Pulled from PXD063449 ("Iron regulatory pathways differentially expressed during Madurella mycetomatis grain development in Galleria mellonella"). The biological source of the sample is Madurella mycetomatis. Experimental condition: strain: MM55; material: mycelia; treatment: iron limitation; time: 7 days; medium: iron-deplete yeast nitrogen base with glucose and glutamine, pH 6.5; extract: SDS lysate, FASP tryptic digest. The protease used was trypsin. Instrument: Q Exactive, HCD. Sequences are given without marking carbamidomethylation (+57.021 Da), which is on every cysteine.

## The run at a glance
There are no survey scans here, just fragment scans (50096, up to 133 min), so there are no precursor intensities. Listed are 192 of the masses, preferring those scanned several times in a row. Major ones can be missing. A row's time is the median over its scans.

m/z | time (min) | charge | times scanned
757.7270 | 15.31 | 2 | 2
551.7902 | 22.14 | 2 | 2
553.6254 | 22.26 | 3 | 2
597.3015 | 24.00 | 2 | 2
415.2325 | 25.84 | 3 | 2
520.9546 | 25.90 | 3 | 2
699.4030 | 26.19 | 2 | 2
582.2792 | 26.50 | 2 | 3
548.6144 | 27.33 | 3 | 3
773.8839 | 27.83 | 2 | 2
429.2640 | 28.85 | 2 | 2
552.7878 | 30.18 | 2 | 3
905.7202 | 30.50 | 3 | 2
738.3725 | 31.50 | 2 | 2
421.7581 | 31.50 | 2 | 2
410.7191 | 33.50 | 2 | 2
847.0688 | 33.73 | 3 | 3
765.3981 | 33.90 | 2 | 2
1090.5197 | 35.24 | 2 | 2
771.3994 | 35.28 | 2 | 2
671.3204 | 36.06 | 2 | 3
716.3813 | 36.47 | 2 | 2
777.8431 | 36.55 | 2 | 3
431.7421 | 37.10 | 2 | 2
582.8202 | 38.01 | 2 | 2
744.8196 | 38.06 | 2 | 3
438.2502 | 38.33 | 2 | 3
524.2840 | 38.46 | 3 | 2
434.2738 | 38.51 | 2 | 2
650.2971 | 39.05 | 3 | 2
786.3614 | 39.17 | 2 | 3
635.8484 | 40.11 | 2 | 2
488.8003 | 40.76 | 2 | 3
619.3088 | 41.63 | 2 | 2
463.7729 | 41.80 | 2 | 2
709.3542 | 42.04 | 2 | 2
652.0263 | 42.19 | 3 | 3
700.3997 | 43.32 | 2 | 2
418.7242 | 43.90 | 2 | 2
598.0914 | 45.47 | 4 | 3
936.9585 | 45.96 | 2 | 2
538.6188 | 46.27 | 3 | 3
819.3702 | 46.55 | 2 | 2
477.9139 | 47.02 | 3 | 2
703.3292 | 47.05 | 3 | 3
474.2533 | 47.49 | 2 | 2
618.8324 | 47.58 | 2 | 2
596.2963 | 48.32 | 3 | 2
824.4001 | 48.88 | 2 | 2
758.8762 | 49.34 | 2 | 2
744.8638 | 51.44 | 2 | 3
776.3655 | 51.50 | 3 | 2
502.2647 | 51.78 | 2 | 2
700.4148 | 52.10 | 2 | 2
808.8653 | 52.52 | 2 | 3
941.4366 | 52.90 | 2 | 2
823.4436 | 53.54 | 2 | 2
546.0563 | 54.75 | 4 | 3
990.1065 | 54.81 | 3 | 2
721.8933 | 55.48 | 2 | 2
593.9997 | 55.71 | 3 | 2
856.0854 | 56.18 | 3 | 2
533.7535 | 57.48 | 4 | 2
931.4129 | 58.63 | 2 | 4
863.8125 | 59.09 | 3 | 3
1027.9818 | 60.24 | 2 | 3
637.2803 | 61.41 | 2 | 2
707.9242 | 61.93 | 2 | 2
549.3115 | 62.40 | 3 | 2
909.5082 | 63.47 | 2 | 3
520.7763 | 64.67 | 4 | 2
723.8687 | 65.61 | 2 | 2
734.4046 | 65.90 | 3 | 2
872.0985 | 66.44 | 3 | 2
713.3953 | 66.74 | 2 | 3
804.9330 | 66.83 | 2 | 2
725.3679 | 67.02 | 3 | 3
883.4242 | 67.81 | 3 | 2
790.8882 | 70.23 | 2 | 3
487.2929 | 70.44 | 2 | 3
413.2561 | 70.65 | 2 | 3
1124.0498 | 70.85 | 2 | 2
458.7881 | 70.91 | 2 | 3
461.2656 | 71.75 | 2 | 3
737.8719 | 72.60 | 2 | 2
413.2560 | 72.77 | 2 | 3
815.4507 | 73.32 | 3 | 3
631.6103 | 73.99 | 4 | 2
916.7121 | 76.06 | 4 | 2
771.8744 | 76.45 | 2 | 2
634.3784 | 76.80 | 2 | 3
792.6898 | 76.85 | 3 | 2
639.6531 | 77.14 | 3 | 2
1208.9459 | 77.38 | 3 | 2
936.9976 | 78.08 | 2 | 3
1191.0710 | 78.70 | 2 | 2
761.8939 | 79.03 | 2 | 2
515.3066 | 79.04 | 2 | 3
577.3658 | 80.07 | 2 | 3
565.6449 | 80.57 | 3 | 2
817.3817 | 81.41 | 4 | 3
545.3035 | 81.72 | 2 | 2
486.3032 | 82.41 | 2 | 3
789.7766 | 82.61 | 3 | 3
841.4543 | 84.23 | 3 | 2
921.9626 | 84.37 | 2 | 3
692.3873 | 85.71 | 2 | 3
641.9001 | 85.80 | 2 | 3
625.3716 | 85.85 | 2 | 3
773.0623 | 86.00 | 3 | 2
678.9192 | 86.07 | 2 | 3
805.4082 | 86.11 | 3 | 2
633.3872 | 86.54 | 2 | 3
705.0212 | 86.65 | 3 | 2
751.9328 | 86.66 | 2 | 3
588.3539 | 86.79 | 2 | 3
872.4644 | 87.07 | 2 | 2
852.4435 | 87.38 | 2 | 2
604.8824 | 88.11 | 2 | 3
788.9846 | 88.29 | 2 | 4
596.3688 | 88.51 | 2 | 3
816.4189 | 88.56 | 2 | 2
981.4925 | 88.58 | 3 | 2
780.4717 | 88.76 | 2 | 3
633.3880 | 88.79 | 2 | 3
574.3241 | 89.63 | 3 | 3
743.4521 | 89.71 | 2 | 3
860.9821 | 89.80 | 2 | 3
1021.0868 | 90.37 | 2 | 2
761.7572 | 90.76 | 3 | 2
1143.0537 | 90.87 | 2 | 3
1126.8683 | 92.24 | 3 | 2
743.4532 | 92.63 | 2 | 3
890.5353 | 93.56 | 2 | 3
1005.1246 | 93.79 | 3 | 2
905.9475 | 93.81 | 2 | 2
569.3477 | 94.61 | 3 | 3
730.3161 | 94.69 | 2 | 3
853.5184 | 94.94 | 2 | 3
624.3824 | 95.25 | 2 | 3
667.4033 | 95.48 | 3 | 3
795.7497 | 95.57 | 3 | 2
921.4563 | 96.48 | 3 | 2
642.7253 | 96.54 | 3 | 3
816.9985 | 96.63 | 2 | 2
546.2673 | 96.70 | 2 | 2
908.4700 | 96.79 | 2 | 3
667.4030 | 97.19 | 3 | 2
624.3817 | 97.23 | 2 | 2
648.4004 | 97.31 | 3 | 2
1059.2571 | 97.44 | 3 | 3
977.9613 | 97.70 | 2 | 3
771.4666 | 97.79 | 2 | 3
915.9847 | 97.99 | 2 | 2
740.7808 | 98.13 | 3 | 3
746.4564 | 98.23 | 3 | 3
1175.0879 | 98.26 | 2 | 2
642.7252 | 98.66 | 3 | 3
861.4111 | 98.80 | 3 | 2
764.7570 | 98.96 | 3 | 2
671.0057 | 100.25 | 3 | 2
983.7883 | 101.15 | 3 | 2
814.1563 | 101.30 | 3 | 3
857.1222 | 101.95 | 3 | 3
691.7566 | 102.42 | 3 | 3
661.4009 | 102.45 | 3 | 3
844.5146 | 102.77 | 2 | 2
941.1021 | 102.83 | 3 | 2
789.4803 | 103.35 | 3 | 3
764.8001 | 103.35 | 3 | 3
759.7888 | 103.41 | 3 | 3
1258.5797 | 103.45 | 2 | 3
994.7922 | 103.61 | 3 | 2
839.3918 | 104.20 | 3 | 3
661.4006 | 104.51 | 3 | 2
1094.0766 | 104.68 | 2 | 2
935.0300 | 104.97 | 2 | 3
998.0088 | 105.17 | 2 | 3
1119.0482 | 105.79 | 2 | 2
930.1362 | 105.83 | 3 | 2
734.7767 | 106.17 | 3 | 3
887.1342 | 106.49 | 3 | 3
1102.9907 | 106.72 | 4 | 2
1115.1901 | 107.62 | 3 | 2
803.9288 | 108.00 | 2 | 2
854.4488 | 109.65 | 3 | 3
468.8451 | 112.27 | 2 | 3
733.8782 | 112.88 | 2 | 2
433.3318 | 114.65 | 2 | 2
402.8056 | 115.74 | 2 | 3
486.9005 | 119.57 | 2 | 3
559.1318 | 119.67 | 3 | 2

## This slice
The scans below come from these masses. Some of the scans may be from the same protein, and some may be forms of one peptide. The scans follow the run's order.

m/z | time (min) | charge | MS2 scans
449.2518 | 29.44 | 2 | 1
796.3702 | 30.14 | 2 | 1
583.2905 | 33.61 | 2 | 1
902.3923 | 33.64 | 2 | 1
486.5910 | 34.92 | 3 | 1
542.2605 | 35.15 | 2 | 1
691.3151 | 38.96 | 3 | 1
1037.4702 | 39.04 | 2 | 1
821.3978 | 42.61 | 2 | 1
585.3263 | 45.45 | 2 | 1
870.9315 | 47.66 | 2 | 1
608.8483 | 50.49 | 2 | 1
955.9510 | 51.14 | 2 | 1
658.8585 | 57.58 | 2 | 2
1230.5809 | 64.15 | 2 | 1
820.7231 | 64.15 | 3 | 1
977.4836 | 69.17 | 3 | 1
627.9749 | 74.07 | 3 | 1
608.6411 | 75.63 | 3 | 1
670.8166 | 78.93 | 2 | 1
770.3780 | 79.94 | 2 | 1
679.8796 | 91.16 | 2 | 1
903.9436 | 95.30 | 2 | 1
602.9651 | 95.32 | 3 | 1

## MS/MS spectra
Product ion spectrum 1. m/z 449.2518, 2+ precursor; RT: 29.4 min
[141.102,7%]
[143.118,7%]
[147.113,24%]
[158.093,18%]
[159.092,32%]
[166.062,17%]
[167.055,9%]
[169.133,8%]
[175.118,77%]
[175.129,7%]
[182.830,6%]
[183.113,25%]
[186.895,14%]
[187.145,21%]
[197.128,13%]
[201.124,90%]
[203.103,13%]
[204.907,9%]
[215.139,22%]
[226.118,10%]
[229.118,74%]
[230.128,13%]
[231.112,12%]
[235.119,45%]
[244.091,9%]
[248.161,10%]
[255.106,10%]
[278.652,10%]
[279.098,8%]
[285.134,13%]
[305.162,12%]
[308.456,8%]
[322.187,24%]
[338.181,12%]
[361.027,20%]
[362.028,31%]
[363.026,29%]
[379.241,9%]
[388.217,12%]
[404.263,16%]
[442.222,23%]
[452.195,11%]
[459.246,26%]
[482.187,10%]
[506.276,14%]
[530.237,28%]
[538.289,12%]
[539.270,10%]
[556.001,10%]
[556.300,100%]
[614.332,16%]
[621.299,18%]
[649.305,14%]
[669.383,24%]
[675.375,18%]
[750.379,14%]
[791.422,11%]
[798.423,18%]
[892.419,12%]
Marked peaks:
| m/z | ion |
|---|---|
| 175.12 | y1 |
| 322.19 | y2 |
| 459.25 | y3 |
| 556.30 | y4 |
| 278.65 | y4^2 |
| 669.38 | y5 |
| 798.42 | y6 |
| 229.12 | b2 |
| 158.09 | y1-NH3 |
| 305.16 | y2-NH3 |
| 442.22 | y3-NH3 |
| 538.29 | y4-H2O |
| 539.27 | y4-NH3 |
| 201.12 | a2 |
| 235.12 | internal PH |
| 285.13 | internal HF |
Putative peptide: VEIPHFR
Confidence in the match: confident
Protein: Zinc finger protein ZPR1 (MMYC01_200747, A0A175WIS4)

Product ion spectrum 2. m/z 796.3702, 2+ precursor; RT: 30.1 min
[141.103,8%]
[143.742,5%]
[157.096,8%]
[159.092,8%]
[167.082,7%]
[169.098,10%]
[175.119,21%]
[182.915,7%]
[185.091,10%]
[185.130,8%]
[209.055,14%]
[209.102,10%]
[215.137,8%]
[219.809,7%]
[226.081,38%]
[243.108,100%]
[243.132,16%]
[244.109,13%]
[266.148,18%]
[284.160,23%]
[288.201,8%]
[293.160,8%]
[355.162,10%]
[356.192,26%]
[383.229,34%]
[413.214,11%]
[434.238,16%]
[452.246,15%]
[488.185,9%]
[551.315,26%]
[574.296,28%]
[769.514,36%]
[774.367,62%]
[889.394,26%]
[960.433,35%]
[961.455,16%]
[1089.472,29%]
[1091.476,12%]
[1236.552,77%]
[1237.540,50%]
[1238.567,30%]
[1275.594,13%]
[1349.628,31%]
Marked peaks:
| m/z | ion |
|---|---|
| 175.12 | y1 |
| 574.30 | y6 |
| 774.37 | y8 |
| 960.43 | y10 |
| 1089.47 | y11 |
| 1236.55 | y12 |
| 1349.63 | y13 |
| 243.11 | b2 |
| 356.19 | b3 |
| 889.39 | b8 |
| 413.21 | y4-NH3 |
| 226.08 | b2-NH3 |
| 157.10 | internal PS-CO |
| 167.08 | internal PS-H2O |
| 185.09 | internal PS |
Putative peptide: NQIFEADAESGPSAR
Confidence in the match: confident
Protein: Zinc finger protein ZPR1 (MMYC01_200747, A0A175WIS4)

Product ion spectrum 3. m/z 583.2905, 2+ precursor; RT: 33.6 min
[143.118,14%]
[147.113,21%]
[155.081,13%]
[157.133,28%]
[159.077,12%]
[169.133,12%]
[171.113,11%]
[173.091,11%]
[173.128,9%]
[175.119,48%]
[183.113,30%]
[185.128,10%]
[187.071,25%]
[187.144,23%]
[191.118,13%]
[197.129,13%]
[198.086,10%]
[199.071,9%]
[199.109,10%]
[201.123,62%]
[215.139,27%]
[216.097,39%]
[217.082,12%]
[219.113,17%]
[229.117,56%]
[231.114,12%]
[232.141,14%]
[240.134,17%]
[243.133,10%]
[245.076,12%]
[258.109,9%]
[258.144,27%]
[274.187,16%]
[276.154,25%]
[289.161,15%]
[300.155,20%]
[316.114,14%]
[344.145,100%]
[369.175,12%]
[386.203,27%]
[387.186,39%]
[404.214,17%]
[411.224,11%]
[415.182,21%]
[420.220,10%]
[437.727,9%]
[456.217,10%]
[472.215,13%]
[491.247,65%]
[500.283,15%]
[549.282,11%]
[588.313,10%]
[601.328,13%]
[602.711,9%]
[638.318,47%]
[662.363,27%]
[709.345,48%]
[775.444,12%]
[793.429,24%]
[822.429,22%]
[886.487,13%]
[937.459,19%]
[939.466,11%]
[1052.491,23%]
Marked peaks:
| m/z | ion |
|---|---|
| 147.11 | y1 |
| 276.15 | y2 |
| 404.21 | y3 |
| 491.25 | y4 |
| 638.32 | y5 |
| 709.35 | y6 |
| 822.43 | y7 |
| 937.46 | y8 |
| 1052.49 | y9 |
| 229.12 | b2 |
| 344.15 | b3 |
| 258.14 | y2-H2O |
| 386.20 | y3-H2O |
| 387.19 | y3-NH3 |
| 201.12 | a2 |
| 157.13 | internal LA-CO |
| 185.13 | internal LA |
| 191.12 | internal AF-CO |
| 198.09 | internal SQ-H2O |
| 216.10 | internal SQ |
| 219.11 | internal AF |
| 258.11 | internal QE |
| 300.16 | internal DLA |
| 415.18 | internal DDLA |
Putative peptide: IDDLAFSQEK
Confidence in the match: confident
Protein: Zinc finger protein ZPR1 (MMYC01_200747, A0A175WIS4)

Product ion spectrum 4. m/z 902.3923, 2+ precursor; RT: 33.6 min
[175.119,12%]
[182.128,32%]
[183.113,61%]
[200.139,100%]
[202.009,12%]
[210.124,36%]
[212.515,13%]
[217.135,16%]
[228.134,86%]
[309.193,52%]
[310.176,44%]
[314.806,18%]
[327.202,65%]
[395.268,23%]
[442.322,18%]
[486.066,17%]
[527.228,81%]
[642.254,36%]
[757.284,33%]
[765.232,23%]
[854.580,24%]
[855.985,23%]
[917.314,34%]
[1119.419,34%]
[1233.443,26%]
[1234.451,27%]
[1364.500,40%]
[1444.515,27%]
Marked peaks:
| m/z | ion |
|---|---|
| 310.18 | y2 |
| 527.23 | y4 |
| 642.25 | y5 |
| 757.28 | y6 |
| 917.31 | y7 |
| 1119.42 | y9 |
| 1233.44 | y10 |
| 1364.50 | y11 |
| 228.13 | b2 |
| 327.20 | b3 |
| 210.12 | b2-H2O |
| 309.19 | b3-H2O |
| 200.14 | a2 |
| 1234.45 | y10 13C |
Putative peptide: QVVIMNTTCDDCGYK
Confidence in the match: confident
Protein: Zinc finger protein ZPR1 (MMYC01_200747, A0A175WIS4)

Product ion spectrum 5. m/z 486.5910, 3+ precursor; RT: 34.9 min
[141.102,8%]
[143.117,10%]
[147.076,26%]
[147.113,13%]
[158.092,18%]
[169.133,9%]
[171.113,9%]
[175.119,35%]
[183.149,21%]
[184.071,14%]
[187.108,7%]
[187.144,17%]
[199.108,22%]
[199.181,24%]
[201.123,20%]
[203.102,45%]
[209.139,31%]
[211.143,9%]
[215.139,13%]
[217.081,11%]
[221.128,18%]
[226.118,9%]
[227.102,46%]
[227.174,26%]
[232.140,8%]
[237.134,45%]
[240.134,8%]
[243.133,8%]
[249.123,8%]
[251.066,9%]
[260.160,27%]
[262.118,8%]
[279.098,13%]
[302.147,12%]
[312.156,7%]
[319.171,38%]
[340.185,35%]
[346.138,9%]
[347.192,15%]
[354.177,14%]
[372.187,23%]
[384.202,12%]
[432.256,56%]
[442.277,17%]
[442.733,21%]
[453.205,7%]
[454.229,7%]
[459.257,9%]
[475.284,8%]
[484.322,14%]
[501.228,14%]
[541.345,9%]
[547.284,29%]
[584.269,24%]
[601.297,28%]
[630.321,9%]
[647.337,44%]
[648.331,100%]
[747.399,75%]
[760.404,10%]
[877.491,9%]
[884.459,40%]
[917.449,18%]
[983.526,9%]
Marked peaks:
| m/z | ion |
|---|---|
| 147.11 | y1 |
| 347.19 | y3 |
| 475.28 | y4 |
| 647.34 | y6 |
| 227.10 | b2 |
| 340.19 | b3 |
| 601.30 | b5 |
| 584.27 | b5-NH3 |
| 547.28 | b10-H2O^2 |
| 199.11 | a2 |
| 372.19 | internal GDKA |
Putative peptide: PELFNPIGDKAEK
Confidence in the match: leaning
Protein: Zinc finger protein ZPR1 (MMYC01_200747, A0A175WIS4), if the peptide is right

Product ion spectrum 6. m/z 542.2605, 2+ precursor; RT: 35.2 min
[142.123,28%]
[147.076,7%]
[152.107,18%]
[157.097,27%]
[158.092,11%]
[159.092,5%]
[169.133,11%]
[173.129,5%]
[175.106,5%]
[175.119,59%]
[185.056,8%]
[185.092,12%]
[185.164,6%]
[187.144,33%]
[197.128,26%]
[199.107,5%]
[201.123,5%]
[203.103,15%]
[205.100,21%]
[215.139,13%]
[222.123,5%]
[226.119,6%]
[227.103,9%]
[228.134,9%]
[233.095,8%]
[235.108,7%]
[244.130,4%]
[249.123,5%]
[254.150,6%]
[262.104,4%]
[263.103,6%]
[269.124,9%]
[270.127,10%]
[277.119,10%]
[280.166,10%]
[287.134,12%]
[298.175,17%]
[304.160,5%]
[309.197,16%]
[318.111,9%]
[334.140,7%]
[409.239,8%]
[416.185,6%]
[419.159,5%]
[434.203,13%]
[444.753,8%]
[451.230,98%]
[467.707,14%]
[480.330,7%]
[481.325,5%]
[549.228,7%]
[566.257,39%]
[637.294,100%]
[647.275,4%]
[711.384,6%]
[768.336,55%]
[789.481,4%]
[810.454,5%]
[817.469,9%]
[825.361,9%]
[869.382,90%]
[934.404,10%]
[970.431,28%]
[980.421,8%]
Marked peaks:
| m/z | ion |
|---|---|
| 175.12 | y1 |
| 304.16 | y2 |
| 451.23 | y3 |
| 566.26 | y4 |
| 637.29 | y5 |
| 768.34 | y6 |
| 869.38 | y7 |
| 970.43 | y8 |
| 215.14 | b2 |
| 158.09 | y1-NH3 |
| 287.13 | y2-NH3 |
| 434.20 | y3-NH3 |
| 549.23 | y4-NH3 |
| 197.13 | b2-H2O |
| 298.18 | b3-H2O |
| 187.14 | a2 |
| 175.11 | internal TT-CO |
| 185.09 | internal TT-H2O |
| 203.10 | internal TT |
| 205.10 | internal TM-CO |
| 233.10 | internal TM |
| 235.11 | internal DF-CO |
| 249.12 | internal FE-CO |
| 263.10 | internal DF |
| 277.12 | internal FE |
| 318.11 | internal MAD |
| 334.14 | internal ADF |
| 419.16 | internal TMAD |
Putative peptide: LTTMADFER
Confidence in the match: confident
Protein: Zinc finger protein ZPR1 (MMYC01_200747, A0A175WIS4)

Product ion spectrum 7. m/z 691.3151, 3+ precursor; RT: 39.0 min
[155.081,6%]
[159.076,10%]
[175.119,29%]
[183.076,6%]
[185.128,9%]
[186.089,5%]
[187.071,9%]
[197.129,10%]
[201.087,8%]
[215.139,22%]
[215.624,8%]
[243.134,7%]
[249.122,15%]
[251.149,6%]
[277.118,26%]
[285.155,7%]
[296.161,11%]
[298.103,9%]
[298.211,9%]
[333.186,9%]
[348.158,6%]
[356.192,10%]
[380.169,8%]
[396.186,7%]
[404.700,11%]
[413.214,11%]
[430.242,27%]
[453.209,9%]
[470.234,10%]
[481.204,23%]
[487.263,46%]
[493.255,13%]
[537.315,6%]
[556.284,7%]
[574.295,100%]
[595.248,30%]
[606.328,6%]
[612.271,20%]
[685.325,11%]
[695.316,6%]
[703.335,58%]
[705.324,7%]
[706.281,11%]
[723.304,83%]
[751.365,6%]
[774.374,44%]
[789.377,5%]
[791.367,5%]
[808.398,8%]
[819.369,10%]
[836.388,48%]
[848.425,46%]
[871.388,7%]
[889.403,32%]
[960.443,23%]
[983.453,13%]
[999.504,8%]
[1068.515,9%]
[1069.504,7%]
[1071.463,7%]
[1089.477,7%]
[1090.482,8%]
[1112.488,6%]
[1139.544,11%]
Against scan 2, the neutral mass is about 480.20 Da heavier. Shared peaks include that scan's y1, y6, y8, y10 and y11. Shifted by that mass: scan 2's b2 to 723.30 (b6 here), b3 to 836.39 (b7 here).
Marked peaks:
| m/z | ion |
|---|---|
| 175.12 | y1 |
| 333.19 | y3 |
| 430.24 | y4 |
| 215.62 | y4^2 |
| 487.26 | y5 |
| 574.30 | y6 |
| 703.34 | y7 |
| 774.37 | y8 |
| 889.40 | y9 |
| 960.44 | y10 |
| 1089.48 | y11 |
| 481.20 | b4 |
| 595.25 | b5 |
| 723.30 | b6 |
| 836.39 | b7 |
| 983.45 | b8 |
| 1112.49 | b9 |
| 413.21 | y4-NH3 |
| 470.23 | y5-NH3 |
| 556.28 | y6-H2O |
| 871.39 | y9-H2O |
| 1071.46 | y11-H2O |
| 706.28 | b6-NH3 |
| 819.37 | b7-NH3 |
| 453.21 | a4 |
| 695.32 | a6 |
| 808.40 | a7 |
| 155.08 | internal GP |
| 159.08 | internal SA |
| 183.08 | internal EA-H2O |
| 187.07 | internal AD |
| 201.09 | internal EA |
| 249.12 | internal FE-CO |
| 251.15 | internal LH |
| 277.12 | internal FE |
| 348.16 | internal FEA |
| 356.19 | internal NQI |
| 380.17 | internal HNQ |
| 493.26 | internal LHNQ |
| 1090.48 | y11 13C |
Putative peptide: DDLHNQIFEADAESGPSAR
Confidence in the match: confident
Protein: Zinc finger protein ZPR1 (MMYC01_200747, A0A175WIS4)

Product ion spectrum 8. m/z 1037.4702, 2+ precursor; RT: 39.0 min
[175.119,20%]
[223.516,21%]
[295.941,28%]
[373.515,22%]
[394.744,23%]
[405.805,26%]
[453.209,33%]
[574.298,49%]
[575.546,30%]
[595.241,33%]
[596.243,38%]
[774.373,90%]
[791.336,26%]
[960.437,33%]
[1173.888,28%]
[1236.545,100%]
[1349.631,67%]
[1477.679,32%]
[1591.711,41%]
Marked peaks:
| m/z | ion |
|---|---|
| 175.12 | y1 |
| 574.30 | y6 |
| 774.37 | y8 |
| 960.44 | y10 |
| 1236.55 | y12 |
| 1349.63 | y13 |
| 1477.68 | y14 |
| 595.24 | b5 |
| 596.24 | b5 13C |
Putative peptide: DDLHNQIFEADAESGPSAR with an M+2 precursor
Confidence in the match: fairly confident
Protein: Zinc finger protein ZPR1 (MMYC01_200747, A0A175WIS4)

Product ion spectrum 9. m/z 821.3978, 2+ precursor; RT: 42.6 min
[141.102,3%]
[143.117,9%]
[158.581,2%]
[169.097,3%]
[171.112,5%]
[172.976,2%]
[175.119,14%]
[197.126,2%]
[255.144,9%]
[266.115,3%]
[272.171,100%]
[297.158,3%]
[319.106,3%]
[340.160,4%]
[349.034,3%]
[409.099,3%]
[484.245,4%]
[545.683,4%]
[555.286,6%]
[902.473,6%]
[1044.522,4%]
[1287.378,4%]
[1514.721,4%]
Marked peaks:
| m/z | ion |
|---|---|
| 175.12 | y1 |
| 272.17 | y2 |
| 555.29 | y5 |
| 902.47 | y8 |
| 171.11 | b2 |
| 255.14 | y2-NH3 |
| 143.12 | a2 |
| 141.10 | internal PA-CO |
| 169.10 | internal PA |
| 340.16 | internal PAGN |
Putative peptide: AVDDPAGNSFIAPDPR
Confidence in the match: fairly confident
Protein: Zinc finger protein ZPR1 (MMYC01_200747, A0A175WIS4)

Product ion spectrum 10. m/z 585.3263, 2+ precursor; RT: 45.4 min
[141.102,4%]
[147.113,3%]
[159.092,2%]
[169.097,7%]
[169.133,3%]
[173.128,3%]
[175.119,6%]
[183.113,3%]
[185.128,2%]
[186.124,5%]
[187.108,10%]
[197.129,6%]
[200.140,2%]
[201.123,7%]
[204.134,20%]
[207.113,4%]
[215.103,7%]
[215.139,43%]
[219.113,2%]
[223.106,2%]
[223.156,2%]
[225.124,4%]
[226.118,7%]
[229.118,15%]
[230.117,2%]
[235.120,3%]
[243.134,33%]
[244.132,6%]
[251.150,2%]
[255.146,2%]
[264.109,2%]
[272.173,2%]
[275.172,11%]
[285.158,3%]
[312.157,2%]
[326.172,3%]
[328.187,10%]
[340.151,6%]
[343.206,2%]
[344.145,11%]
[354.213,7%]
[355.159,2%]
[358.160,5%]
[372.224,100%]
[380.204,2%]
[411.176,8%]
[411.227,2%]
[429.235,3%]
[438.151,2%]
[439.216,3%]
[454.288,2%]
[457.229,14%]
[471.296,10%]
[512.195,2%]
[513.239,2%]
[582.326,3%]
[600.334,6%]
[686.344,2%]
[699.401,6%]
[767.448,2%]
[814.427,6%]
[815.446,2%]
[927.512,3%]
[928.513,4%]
Marked peaks:
| m/z | ion |
|---|---|
| 147.11 | y1 |
| 204.13 | y2 |
| 275.17 | y3 |
| 372.22 | y4 |
| 471.30 | y5 |
| 600.33 | y6 |
| 699.40 | y7 |
| 814.43 | y8 |
| 927.51 | y9 |
| 243.13 | b2 |
| 186.12 | y2-H2O |
| 187.11 | y2-NH3 |
| 354.21 | y4-H2O |
| 582.33 | y6-H2O |
| 225.12 | b2-H2O |
| 215.14 | a2 |
| 141.10 | internal PA-CO |
| 169.10 | internal PA |
| 169.13 | internal VP-CO |
| 197.13 | internal VP |
| 201.12 | internal LD-CO |
| 215.10 | internal DV |
| 226.12 | internal PAG |
| 229.12 | internal LD |
| 326.17 | internal EVP |
| 328.19 | internal LDV |
| 340.15 | internal ELD-H2O |
| 344.15 | internal DVE |
| 358.16 | internal ELD |
| 457.23 | internal ELDV |
Putative peptide: IELDVEVPAGK
Confidence in the match: confident
Protein: Zinc finger protein ZPR1 (MMYC01_200747, A0A175WIS4)

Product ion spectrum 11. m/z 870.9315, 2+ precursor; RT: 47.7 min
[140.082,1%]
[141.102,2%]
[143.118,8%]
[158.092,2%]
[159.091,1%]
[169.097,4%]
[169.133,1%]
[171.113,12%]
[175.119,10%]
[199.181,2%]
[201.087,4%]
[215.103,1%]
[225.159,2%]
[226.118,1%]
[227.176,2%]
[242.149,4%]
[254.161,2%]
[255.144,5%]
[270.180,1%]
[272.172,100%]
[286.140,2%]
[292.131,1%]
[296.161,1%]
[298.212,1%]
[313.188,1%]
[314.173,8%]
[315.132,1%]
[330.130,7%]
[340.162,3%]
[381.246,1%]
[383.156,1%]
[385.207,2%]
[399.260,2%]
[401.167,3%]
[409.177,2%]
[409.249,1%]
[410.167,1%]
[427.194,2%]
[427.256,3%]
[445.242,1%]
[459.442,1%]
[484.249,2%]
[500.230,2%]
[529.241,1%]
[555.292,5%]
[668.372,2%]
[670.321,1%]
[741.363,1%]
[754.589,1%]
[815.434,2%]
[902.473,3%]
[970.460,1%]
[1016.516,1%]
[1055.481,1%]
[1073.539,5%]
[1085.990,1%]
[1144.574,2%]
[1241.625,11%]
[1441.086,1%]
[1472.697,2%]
Compared with scan 9, the neutral mass is about 99.07 Da heavier. The peaks in common include that scan's y1, y2, y5 and y8. Shifted by that mass: scan 9's b2 to 270.18 (b3 here).
Marked peaks:
| m/z | ion |
|---|---|
| 175.12 | y1 |
| 272.17 | y2 |
| 484.25 | y4 |
| 555.29 | y5 |
| 668.37 | y6 |
| 815.43 | y7 |
| 902.47 | y8 |
| 1016.52 | y9 |
| 1073.54 | y10 |
| 1144.57 | y11 |
| 1241.63 | y12 |
| 171.11 | b2 |
| 270.18 | b3 |
| 385.21 | b4 |
| 500.23 | b5 |
| 158.09 | y1-NH3 |
| 254.16 | y2-H2O |
| 255.14 | y2-NH3 |
| 670.32 | y13-NH3^2 |
| 1055.48 | b11-H2O |
| 143.12 | a2 |
| 141.10 | internal PA-CO |
| 169.10 | internal PA |
| 215.10 | internal VD |
| 226.12 | internal PAG |
| 286.14 | internal AVD |
| 330.13 | internal VDD |
| 340.16 | internal PAGN |
| 401.17 | internal AVDD |
| 427.19 | internal PAGNS |
Putative peptide: VAVDDPAGNSFIAPDPR
Confidence in the match: confident
Protein: Zinc finger protein ZPR1 (MMYC01_200747, A0A175WIS4)

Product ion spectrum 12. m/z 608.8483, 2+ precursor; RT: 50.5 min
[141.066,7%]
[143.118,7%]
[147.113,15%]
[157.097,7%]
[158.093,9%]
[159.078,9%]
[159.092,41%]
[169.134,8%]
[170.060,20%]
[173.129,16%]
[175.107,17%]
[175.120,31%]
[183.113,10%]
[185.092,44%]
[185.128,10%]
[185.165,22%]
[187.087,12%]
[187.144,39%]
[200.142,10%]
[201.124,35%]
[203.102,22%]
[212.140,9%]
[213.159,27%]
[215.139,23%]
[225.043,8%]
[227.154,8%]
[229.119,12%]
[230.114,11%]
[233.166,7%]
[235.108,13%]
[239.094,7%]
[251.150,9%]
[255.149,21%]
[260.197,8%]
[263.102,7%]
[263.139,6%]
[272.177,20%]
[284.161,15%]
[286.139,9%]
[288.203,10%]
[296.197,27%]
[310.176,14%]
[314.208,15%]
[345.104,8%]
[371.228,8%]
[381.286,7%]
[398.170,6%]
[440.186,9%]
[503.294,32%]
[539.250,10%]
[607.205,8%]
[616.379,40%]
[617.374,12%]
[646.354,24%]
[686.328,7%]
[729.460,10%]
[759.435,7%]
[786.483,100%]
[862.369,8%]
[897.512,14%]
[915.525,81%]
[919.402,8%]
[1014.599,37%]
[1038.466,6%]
Marked peaks:
| m/z | ion |
|---|---|
| 175.12 | y1 |
| 503.29 | y4 |
| 616.38 | y5 |
| 729.46 | y6 |
| 786.48 | y7 |
| 915.53 | y8 |
| 1014.60 | y9 |
| 203.10 | b2 |
| 158.09 | y1-NH3 |
| 897.51 | y8-H2O |
| 185.09 | b2-H2O |
| 284.16 | b3-H2O |
| 175.11 | a2 |
| 173.13 | internal TV-CO |
| 183.11 | internal TV-H2O |
| 187.14 | internal LT-CO |
| 201.12 | internal TV |
| 215.14 | internal LT |
| 229.12 | internal VE |
| 230.11 | internal TQ |
| 286.14 | internal VEG |
Putative peptide: TTVEGLLTQVR
Confidence in the match: confident
Protein: Zinc finger protein ZPR1 (MMYC01_200747, A0A175WIS4)

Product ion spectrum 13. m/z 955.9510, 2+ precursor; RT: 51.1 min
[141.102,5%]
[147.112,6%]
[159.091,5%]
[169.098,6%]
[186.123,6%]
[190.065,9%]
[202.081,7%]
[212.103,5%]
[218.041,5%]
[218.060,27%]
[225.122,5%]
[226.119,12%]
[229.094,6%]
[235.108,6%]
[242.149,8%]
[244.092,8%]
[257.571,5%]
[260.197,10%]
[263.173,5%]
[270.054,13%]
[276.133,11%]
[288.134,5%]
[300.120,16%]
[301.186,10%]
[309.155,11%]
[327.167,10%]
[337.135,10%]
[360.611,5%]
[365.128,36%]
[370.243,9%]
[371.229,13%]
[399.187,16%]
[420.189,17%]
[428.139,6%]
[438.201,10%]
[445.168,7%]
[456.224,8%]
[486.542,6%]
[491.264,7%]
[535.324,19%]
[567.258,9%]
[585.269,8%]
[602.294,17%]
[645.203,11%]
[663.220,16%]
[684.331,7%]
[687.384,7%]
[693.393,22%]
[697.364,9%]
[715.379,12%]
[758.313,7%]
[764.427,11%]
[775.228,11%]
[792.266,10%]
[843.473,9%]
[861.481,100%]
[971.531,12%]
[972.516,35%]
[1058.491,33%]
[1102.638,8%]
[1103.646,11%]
Marked peaks:
| m/z | ion |
|---|---|
| 147.11 | y1 |
| 260.20 | y2 |
| 535.32 | y4 |
| 693.39 | y6 |
| 764.43 | y7 |
| 861.48 | y8 |
| 1102.64 | y10 |
| 218.06 | b2 |
| 365.13 | b3 |
| 370.24 | y3-H2O |
| 371.23 | y3-NH3 |
| 843.47 | y8-H2O |
| 971.53 | y9-H2O |
| 972.52 | y9-NH3 |
| 663.22 | b6-NH3 |
| 792.27 | b7-NH3 |
| 190.07 | a2 |
| 337.14 | a3 |
| 141.10 | internal PA-CO |
| 169.10 | internal PA |
| 202.08 | internal SN |
| 226.12 | internal QP |
| 229.09 | internal NN |
| 235.11 | internal FS |
| 242.15 | internal IQ |
| 244.09 | internal NE |
| 276.13 | internal FQ |
| 327.17 | internal PAGT |
| 445.17 | internal SNNE |
| 602.29 | internal PAGTFQ |
Putative peptide: CGFSNNEIQPAGTFQLK
Confidence in the match: fairly confident
Protein: Zinc finger protein ZPR1 (MMYC01_200747, A0A175WIS4)

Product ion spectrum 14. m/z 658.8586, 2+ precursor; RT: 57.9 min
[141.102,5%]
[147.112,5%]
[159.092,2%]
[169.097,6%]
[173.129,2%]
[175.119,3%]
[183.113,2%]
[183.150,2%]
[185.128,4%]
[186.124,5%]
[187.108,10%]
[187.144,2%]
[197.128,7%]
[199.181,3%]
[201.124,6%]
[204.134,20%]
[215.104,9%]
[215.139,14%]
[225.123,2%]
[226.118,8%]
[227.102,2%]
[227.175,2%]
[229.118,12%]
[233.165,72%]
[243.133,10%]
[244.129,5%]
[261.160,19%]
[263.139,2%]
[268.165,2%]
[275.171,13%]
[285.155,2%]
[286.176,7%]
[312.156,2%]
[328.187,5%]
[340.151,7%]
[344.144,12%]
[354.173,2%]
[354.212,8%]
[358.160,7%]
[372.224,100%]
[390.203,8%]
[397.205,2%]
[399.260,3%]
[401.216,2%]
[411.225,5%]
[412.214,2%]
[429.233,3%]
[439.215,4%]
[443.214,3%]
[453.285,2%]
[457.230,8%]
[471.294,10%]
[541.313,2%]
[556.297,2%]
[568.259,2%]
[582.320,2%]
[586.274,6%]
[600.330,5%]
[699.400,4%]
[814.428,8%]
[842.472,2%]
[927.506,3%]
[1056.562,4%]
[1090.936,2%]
Compared with scan 10, the neutral mass is about 147.06 Da heavier. The peaks in common include scan 10's y2, y3, y4, y5, y6, y7, y8 and y9. Moved by the same mass: scan 10's b2 to 390.20 (b3 here).
Marked peaks:
| m/z | ion |
|---|---|
| 147.11 | y1 |
| 204.13 | y2 |
| 275.17 | y3 |
| 372.22 | y4 |
| 471.29 | y5 |
| 600.33 | y6 |
| 699.40 | y7 |
| 814.43 | y8 |
| 927.51 | y9 |
| 1056.56 | y10 |
| 261.16 | b2 |
| 390.20 | b3 |
| 186.12 | y2-H2O |
| 187.11 | y2-NH3 |
| 354.21 | y4-H2O |
| 582.32 | y6-H2O |
| 233.17 | a2 |
| 141.10 | internal PA-CO |
| 169.10 | internal PA |
| 197.13 | internal VP |
| 201.12 | internal LD-CO |
| 215.10 | internal DV |
| 215.14 | internal IE-CO |
| 225.12 | internal IE-H2O |
| 226.12 | internal PAG |
| 229.12 | internal LD |
| 243.13 | internal IE |
| 268.17 | internal VPA |
| 328.19 | internal LDV |
| 340.15 | internal ELD-H2O |
| 344.14 | internal DVE |
| 358.16 | internal ELD |
| 397.21 | internal EVPA |
| 443.21 | internal DVEV |
| 457.23 | internal ELDV |
Putative peptide: FIELDVEVPAGK
Confidence in the match: confident
Protein: Zinc finger protein ZPR1 (MMYC01_200747, A0A175WIS4)

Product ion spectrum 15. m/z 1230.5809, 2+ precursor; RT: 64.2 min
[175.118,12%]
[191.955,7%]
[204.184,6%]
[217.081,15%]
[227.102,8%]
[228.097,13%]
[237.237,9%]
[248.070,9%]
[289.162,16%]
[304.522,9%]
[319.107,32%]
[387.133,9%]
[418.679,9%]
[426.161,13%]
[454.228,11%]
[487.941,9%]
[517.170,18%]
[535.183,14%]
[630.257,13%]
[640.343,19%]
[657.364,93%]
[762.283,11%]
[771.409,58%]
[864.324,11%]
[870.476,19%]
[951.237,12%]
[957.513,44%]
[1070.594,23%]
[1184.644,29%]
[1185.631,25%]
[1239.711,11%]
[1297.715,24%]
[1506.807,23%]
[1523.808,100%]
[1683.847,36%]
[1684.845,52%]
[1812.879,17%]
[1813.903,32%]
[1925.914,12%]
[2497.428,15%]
Marked peaks:
| m/z | ion |
|---|---|
| 175.12 | y1 |
| 289.16 | y3 |
| 657.36 | y7 |
| 771.41 | y8 |
| 870.48 | y9 |
| 957.51 | y10 |
| 1070.59 | y11 |
| 1184.64 | y12 |
| 1297.72 | y13 |
| 1523.81 | y15 |
| 1683.85 | y16 |
| 1812.88 | y17 |
| 217.08 | b2 |
| 535.18 | b5 |
| 640.34 | y7-NH3 |
| 1506.81 | y15-NH3 |
| 517.17 | b5-H2O |
| 630.26 | b6-H2O |
| 227.10 | internal PE |
| 248.07 | internal SC |
| 319.11 | internal SCA |
| 387.13 | internal ECP |
| 454.23 | internal PELN |
| 1684.85 | y16 13C |
Putative peptide: SESCALECPELNLSVNPGTLGGR
Confidence in the match: confident
Protein: Zinc finger protein ZPR1 (MMYC01_200747, A0A175WIS4)

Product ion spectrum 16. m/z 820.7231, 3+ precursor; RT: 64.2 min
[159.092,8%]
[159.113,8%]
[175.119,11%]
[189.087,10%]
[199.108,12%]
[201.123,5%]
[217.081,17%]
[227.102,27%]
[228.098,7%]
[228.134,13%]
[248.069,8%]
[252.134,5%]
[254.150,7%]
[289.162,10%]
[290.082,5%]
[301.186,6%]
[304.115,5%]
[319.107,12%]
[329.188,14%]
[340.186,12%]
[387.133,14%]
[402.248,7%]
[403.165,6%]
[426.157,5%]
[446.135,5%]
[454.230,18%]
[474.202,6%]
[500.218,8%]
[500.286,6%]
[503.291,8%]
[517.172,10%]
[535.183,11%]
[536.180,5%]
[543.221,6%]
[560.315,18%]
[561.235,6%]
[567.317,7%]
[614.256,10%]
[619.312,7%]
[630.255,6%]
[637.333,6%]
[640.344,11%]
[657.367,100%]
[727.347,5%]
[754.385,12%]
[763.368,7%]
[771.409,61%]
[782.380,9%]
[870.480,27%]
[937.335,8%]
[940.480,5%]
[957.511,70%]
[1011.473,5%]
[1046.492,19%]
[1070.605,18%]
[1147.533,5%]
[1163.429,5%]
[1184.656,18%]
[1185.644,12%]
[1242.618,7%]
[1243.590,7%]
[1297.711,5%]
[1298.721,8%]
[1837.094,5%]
The same neutral mass as scan 15, at another charge and at about the same time. Shared peaks include that scan's y3, y7, y8, y9, y10, y11, y12 and y13.
Marked peaks:
| m/z | ion |
|---|---|
| 175.12 | y1 |
| 289.16 | y3 |
| 402.25 | y4 |
| 503.29 | y5 |
| 560.32 | y6 |
| 657.37 | y7 |
| 329.19 | y7^2 |
| 771.41 | y8 |
| 870.48 | y9 |
| 957.51 | y10 |
| 1070.61 | y11 |
| 1184.66 | y12 |
| 1297.71 | y13 |
| 217.08 | b2 |
| 304.12 | b3 |
| 535.18 | b5 |
| 937.34 | b8 |
| 1163.43 | b10 |
| 640.34 | y7-NH3 |
| 754.39 | y8-NH3 |
| 940.48 | y10-NH3 |
| 446.14 | b4-H2O |
| 517.17 | b5-H2O |
| 630.26 | b6-H2O |
| 189.09 | a2 |
| 199.11 | internal PE-CO |
| 201.12 | internal LS |
| 227.10 | internal PE |
| 228.13 | internal LN |
| 248.07 | internal SC |
| 290.08 | internal EC |
| 319.11 | internal SCA |
| 340.19 | internal PEL |
| 387.13 | internal ECP |
| 403.17 | internal LEC |
| 454.23 | internal PELN |
| 474.20 | internal CALE |
| 500.22 | internal LECP |
| 567.32 | internal PELNL |
| 1298.72 | y13 13C |
Putative peptide: SESCALECPELNLSVNPGTLGGR
Confidence in the match: confident
Protein: Zinc finger protein ZPR1 (MMYC01_200747, A0A175WIS4)

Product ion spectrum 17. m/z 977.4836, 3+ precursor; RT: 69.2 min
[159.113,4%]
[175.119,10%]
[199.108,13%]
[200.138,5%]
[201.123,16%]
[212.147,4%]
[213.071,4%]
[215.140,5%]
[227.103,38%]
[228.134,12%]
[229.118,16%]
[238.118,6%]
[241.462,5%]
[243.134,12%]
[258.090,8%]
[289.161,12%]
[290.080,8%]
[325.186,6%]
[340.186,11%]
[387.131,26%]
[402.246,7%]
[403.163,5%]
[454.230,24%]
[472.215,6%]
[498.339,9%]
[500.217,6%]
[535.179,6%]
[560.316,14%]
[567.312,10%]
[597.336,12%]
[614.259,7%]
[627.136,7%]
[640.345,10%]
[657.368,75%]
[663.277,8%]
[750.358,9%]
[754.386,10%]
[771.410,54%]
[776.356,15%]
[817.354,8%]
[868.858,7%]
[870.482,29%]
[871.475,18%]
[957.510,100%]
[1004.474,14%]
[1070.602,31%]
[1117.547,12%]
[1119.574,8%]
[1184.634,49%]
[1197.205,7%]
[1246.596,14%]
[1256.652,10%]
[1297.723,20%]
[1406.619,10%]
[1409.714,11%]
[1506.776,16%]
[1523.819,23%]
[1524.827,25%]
Marked peaks:
| m/z | ion |
|---|---|
| 175.12 | y1 |
| 289.16 | y3 |
| 402.25 | y4 |
| 560.32 | y6 |
| 657.37 | y7 |
| 771.41 | y8 |
| 870.48 | y9 |
| 957.51 | y10 |
| 1070.60 | y11 |
| 1184.63 | y12 |
| 1297.72 | y13 |
| 1523.82 | y15 |
| 229.12 | b2 |
| 1004.47 | b9 |
| 1117.55 | b10 |
| 1246.60 | b11 |
| 1406.62 | b12 |
| 640.35 | y7-NH3 |
| 754.39 | y8-NH3 |
| 1506.78 | y15-NH3 |
| 201.12 | a2 |
| 199.11 | internal PE-CO |
| 200.14 | internal LN-CO |
| 215.14 | internal TL |
| 227.10 | internal PE |
| 228.13 | internal LN |
| 243.13 | internal LE |
| 258.09 | internal CP |
| 290.08 | internal EC |
| 340.19 | internal PEL |
| 387.13 | internal ECP |
| 403.16 | internal LEC |
| 454.23 | internal PELN |
| 500.22 | internal LECP |
| 567.31 | internal PELNL |
| 1524.83 | y15 13C |
Putative peptide: DILKSESCALECPELNLSVNPGTLGGR with an M+1 precursor
Confidence in the match: confident
Protein: Zinc finger protein ZPR1 (MMYC01_200747, A0A175WIS4)

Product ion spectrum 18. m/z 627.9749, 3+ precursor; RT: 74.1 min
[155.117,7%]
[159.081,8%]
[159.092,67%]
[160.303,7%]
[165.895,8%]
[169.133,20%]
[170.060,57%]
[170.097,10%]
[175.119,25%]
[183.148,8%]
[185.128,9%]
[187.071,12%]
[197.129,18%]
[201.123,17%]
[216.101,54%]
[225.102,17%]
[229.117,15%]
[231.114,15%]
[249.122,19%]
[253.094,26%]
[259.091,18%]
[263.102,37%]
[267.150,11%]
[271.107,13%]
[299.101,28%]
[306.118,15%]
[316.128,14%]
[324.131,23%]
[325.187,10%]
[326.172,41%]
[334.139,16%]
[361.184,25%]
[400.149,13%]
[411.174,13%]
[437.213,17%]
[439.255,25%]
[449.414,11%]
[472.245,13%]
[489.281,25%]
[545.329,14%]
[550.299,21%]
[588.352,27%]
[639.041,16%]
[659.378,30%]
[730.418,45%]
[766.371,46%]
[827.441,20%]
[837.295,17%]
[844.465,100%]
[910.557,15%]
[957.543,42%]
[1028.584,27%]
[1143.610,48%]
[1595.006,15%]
Marked peaks:
| m/z | ion |
|---|---|
| 175.12 | y1 |
| 361.18 | y3 |
| 489.28 | y4 |
| 588.35 | y5 |
| 659.38 | y6 |
| 730.42 | y7 |
| 844.47 | y8 |
| 957.54 | y9 |
| 1028.58 | y10 |
| 1143.61 | y11 |
| 316.13 | b2 |
| 472.25 | y4-NH3 |
| 827.44 | y8-NH3 |
| 334.14 | internal FDA |
| 159.09 | immonium W |
Putative peptide: WEEFFDALNAAVKGER
Confidence in the match: confident
Protein: Zinc finger protein ZPR1 (MMYC01_200747, A0A175WIS4)

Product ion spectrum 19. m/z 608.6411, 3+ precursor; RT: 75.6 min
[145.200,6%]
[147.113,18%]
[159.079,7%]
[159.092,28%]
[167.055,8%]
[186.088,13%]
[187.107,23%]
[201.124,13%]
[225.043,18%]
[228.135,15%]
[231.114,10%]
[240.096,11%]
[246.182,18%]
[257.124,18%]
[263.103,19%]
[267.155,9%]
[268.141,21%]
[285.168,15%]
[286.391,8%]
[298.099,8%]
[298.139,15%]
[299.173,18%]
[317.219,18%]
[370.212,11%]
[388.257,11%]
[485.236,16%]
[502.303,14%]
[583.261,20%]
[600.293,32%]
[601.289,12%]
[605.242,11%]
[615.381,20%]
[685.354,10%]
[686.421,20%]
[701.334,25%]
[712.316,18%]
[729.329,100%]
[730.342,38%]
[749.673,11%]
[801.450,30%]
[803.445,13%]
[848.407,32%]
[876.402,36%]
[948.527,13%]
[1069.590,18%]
Marked peaks:
| m/z | ion |
|---|---|
| 147.11 | y1 |
| 246.18 | y2 |
| 317.22 | y3 |
| 388.26 | y4 |
| 502.30 | y5 |
| 615.38 | y6 |
| 686.42 | y7 |
| 801.45 | y8 |
| 948.53 | y9 |
| 285.17 | b2 |
| 600.29 | b4 |
| 729.33 | b5 |
| 876.40 | b6 |
| 267.16 | b2-H2O |
| 268.14 | b2-NH3 |
| 583.26 | b4-NH3 |
| 712.32 | b5-NH3 |
| 701.33 | a5 |
| 848.41 | a6 |
| 186.09 | internal NA |
| 228.14 | internal LN |
| 257.12 | internal NAA |
| 263.10 | internal FD |
| 299.17 | internal ALN |
| 370.21 | internal ALNA |
| 159.09 | immonium W |
Putative peptide: QRWEEFFDALNAAVK
Confidence in the match: confident
Protein: Zinc finger protein ZPR1 (MMYC01_200747, A0A175WIS4)

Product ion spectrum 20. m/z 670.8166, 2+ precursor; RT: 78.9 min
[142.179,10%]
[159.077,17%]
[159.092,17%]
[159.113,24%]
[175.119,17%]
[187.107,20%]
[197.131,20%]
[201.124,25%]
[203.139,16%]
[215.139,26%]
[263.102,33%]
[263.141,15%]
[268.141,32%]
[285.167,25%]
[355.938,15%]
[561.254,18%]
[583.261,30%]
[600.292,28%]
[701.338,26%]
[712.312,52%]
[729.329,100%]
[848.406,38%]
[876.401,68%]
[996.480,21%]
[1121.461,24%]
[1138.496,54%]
Compared with scan 19, this peptide measures about 483.28 Da lighter. The peaks in common include scan 19's b2, b4, b5 and b6. Shifted by that mass: scan 19's y7 to 203.14 (y2 here).
Marked peaks:
| m/z | ion |
|---|---|
| 203.14 | y2 |
| 285.17 | b2 |
| 600.29 | b4 |
| 729.33 | b5 |
| 876.40 | b6 |
| 1138.50 | b8 |
| 268.14 | b2-NH3 |
| 583.26 | b4-NH3 |
| 712.31 | b5-NH3 |
| 1121.46 | b8-NH3 |
| 701.34 | a5 |
| 848.41 | a6 |
| 263.10 | internal FD |
| 159.09 | immonium W |
Putative peptide: QRWEEFFDAL
Confidence in the match: confident
Protein: Zinc finger protein ZPR1 (MMYC01_200747, A0A175WIS4)

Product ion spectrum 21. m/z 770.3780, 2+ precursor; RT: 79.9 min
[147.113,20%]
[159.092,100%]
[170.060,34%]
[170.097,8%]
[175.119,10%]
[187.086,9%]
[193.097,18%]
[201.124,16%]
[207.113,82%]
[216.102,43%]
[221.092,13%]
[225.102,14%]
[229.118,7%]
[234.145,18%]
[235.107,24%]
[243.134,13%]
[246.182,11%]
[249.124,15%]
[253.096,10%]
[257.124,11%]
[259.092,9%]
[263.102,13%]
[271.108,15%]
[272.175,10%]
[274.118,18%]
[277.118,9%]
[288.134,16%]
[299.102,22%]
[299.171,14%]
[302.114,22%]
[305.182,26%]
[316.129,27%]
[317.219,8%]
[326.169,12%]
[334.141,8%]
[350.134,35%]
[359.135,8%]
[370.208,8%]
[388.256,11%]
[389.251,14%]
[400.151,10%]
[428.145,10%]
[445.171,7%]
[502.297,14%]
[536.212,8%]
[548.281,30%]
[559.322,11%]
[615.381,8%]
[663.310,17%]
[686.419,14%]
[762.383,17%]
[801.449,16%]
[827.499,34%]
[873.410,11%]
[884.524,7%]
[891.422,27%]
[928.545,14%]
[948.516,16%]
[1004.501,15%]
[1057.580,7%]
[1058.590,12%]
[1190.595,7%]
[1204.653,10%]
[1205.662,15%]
Relative to scan 19, this peptide measures about 284.16 Da lighter. Shared peaks include that scan's y2, y3, y4, y5, y6, y7, y8 and y9. Moved by the same mass: scan 19's b4 to 316.13 (b2 here), b5 to 445.17 (b3 here).
Marked peaks:
| m/z | ion |
|---|---|
| 147.11 | y1 |
| 246.18 | y2 |
| 317.22 | y3 |
| 388.26 | y4 |
| 502.30 | y5 |
| 615.38 | y6 |
| 686.42 | y7 |
| 801.45 | y8 |
| 948.52 | y9 |
| 316.13 | b2 |
| 445.17 | b3 |
| 288.13 | a2 |
| 257.12 | internal NAA |
| 299.17 | internal ALN |
| 334.14 | internal FDA |
| 370.21 | internal ALNA |
| 159.09 | immonium W |
Putative peptide: WEEFFDALNAAVK
Confidence in the match: confident
Protein: Zinc finger protein ZPR1 (MMYC01_200747, A0A175WIS4)
Probable co-eluting peptide: SFDWLEVDGWASK (2+, m/z 770.36): y2 234.15, b2 235.11, y3 305.18, b3 350.13, b4 536.21, y5 548.28, y6 663.31, y7 762.38, y8 891.42, y9 1004.50

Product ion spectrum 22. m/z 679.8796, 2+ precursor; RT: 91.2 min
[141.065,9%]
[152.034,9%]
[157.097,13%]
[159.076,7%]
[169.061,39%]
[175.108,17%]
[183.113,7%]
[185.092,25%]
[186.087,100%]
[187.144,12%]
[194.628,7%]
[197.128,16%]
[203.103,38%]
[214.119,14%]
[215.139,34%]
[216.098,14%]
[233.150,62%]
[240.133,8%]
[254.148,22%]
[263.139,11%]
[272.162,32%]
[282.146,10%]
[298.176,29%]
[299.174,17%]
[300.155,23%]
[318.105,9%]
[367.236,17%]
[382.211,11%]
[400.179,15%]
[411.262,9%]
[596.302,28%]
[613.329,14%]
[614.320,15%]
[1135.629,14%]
Marked peaks:
| m/z | ion |
|---|---|
| 233.15 | y2 |
| 186.09 | b2 |
| 299.17 | b3 |
| 613.33 | b6 |
| 215.14 | y2-H2O |
| 169.06 | b2-NH3 |
| 282.15 | b3-NH3 |
| 382.21 | b4-H2O |
| 596.30 | b6-NH3 |
| 175.11 | internal TT-CO |
| 185.09 | internal TT-H2O |
| 203.10 | internal TT |
| 214.12 | internal NV |
| 216.10 | internal TN |
| 300.16 | internal EGL |
Putative peptide: GQLTNVEGLLTTL
Confidence in the match: fairly confident
Protein: Zinc finger protein ZPR1 (MMYC01_200747, A0A175WIS4)

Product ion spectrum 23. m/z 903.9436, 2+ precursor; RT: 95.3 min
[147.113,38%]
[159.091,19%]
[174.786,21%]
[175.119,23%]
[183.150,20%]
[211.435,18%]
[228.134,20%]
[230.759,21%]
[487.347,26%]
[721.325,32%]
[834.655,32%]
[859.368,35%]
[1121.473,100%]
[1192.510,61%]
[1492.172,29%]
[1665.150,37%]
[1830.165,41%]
Marked peaks:
| m/z | ion |
|---|---|
| 147.11 | y1 |
| 859.37 | b6 |
| 1121.47 | b8 |
| 1192.51 | b9 |
| 228.13 | internal LN |
| 159.09 | immonium W |
Putative peptide: (pyro)-QRWEEFFDALNAAVK
Confidence in the match: fairly confident
Protein: Zinc finger protein ZPR1 (MMYC01_200747, A0A175WIS4)

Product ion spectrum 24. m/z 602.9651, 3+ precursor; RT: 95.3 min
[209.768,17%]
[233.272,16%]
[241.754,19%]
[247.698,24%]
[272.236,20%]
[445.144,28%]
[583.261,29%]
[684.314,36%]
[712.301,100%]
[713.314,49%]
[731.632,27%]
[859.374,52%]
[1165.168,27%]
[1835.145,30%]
Relative to scan 19, this peptide measures about 17.03 Da lighter. Shifted by that mass: that scan's b4 to 583.26, b5 to 712.30, b6 to 859.37.
Marked peaks:
| m/z | ion |
|---|---|
| 583.26 | b4 |
| 712.30 | b5 |
| 859.37 | b6 |
| 684.31 | a5 |
Putative peptide: (pyro)-QRWEEFFDALNAAVK
Confidence in the match: tentative
Protein: Zinc finger protein ZPR1 (MMYC01_200747, A0A175WIS4), if the peptide is right

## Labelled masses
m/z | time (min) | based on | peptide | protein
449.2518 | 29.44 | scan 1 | VEIPHFR | Zinc finger protein ZPR1 (A0A175WIS4)
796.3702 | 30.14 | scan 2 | NQIFEADAESGPSAR | Zinc finger protein ZPR1 (A0A175WIS4)
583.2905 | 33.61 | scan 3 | IDDLAFSQEK | Zinc finger protein ZPR1 (A0A175WIS4)
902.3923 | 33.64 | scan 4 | QVVIMNTTCDDCGYK | Zinc finger protein ZPR1 (A0A175WIS4)
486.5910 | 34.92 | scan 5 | PELFNPIGDKAEK (uncertain) | Zinc finger protein ZPR1 (A0A175WIS4), if the peptide is right
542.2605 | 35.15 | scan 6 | LTTMADFER | Zinc finger protein ZPR1 (A0A175WIS4)
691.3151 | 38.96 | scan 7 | DDLHNQIFEADAESGPSAR | Zinc finger protein ZPR1 (A0A175WIS4)
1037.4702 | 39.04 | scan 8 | DDLHNQIFEADAESGPSAR with an M+2 precursor | Zinc finger protein ZPR1 (A0A175WIS4)
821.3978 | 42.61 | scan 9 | AVDDPAGNSFIAPDPR | Zinc finger protein ZPR1 (A0A175WIS4)
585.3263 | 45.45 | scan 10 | IELDVEVPAGK | Zinc finger protein ZPR1 (A0A175WIS4)
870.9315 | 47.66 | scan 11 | VAVDDPAGNSFIAPDPR | Zinc finger protein ZPR1 (A0A175WIS4)
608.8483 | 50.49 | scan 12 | TTVEGLLTQVR | Zinc finger protein ZPR1 (A0A175WIS4)
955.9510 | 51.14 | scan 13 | CGFSNNEIQPAGTFQLK | Zinc finger protein ZPR1 (A0A175WIS4)
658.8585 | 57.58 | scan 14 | FIELDVEVPAGK | Zinc finger protein ZPR1 (A0A175WIS4)
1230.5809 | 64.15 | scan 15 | SESCALECPELNLSVNPGTLGGR | Zinc finger protein ZPR1 (A0A175WIS4)
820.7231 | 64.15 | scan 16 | SESCALECPELNLSVNPGTLGGR | Zinc finger protein ZPR1 (A0A175WIS4)
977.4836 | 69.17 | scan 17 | DILKSESCALECPELNLSVNPGTLGGR with an M+1 precursor | Zinc finger protein ZPR1 (A0A175WIS4)
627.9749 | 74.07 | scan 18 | WEEFFDALNAAVKGER | Zinc finger protein ZPR1 (A0A175WIS4)
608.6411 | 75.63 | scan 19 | QRWEEFFDALNAAVK | Zinc finger protein ZPR1 (A0A175WIS4)
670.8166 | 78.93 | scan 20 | QRWEEFFDAL | Zinc finger protein ZPR1 (A0A175WIS4)
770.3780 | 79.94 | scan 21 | WEEFFDALNAAVK | Zinc finger protein ZPR1 (A0A175WIS4)
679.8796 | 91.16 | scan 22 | GQLTNVEGLLTTL | Zinc finger protein ZPR1 (A0A175WIS4)
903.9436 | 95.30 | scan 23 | (pyro)-QRWEEFFDALNAAVK | Zinc finger protein ZPR1 (A0A175WIS4)
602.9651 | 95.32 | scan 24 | (pyro)-QRWEEFFDALNAAVK (uncertain) | Zinc finger protein ZPR1 (A0A175WIS4), if the peptide is right

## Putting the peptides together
- Scans 1, 2, 3, 4, 6, 7, 8, 9, 10, 11, 12, 13, 14, 15, 16, 17, 18, 19, 20, 21, 22 and 23: 19 peptides of Zinc finger protein ZPR1 (MMYC01_200747, A0A175WIS4). These scans cover residues 72-88, 96-104, 116-150, 182-198, 261-282, 312-338, 340-369 and 380-397 of its 467 residues. Scans 5 and 24 may belong here too.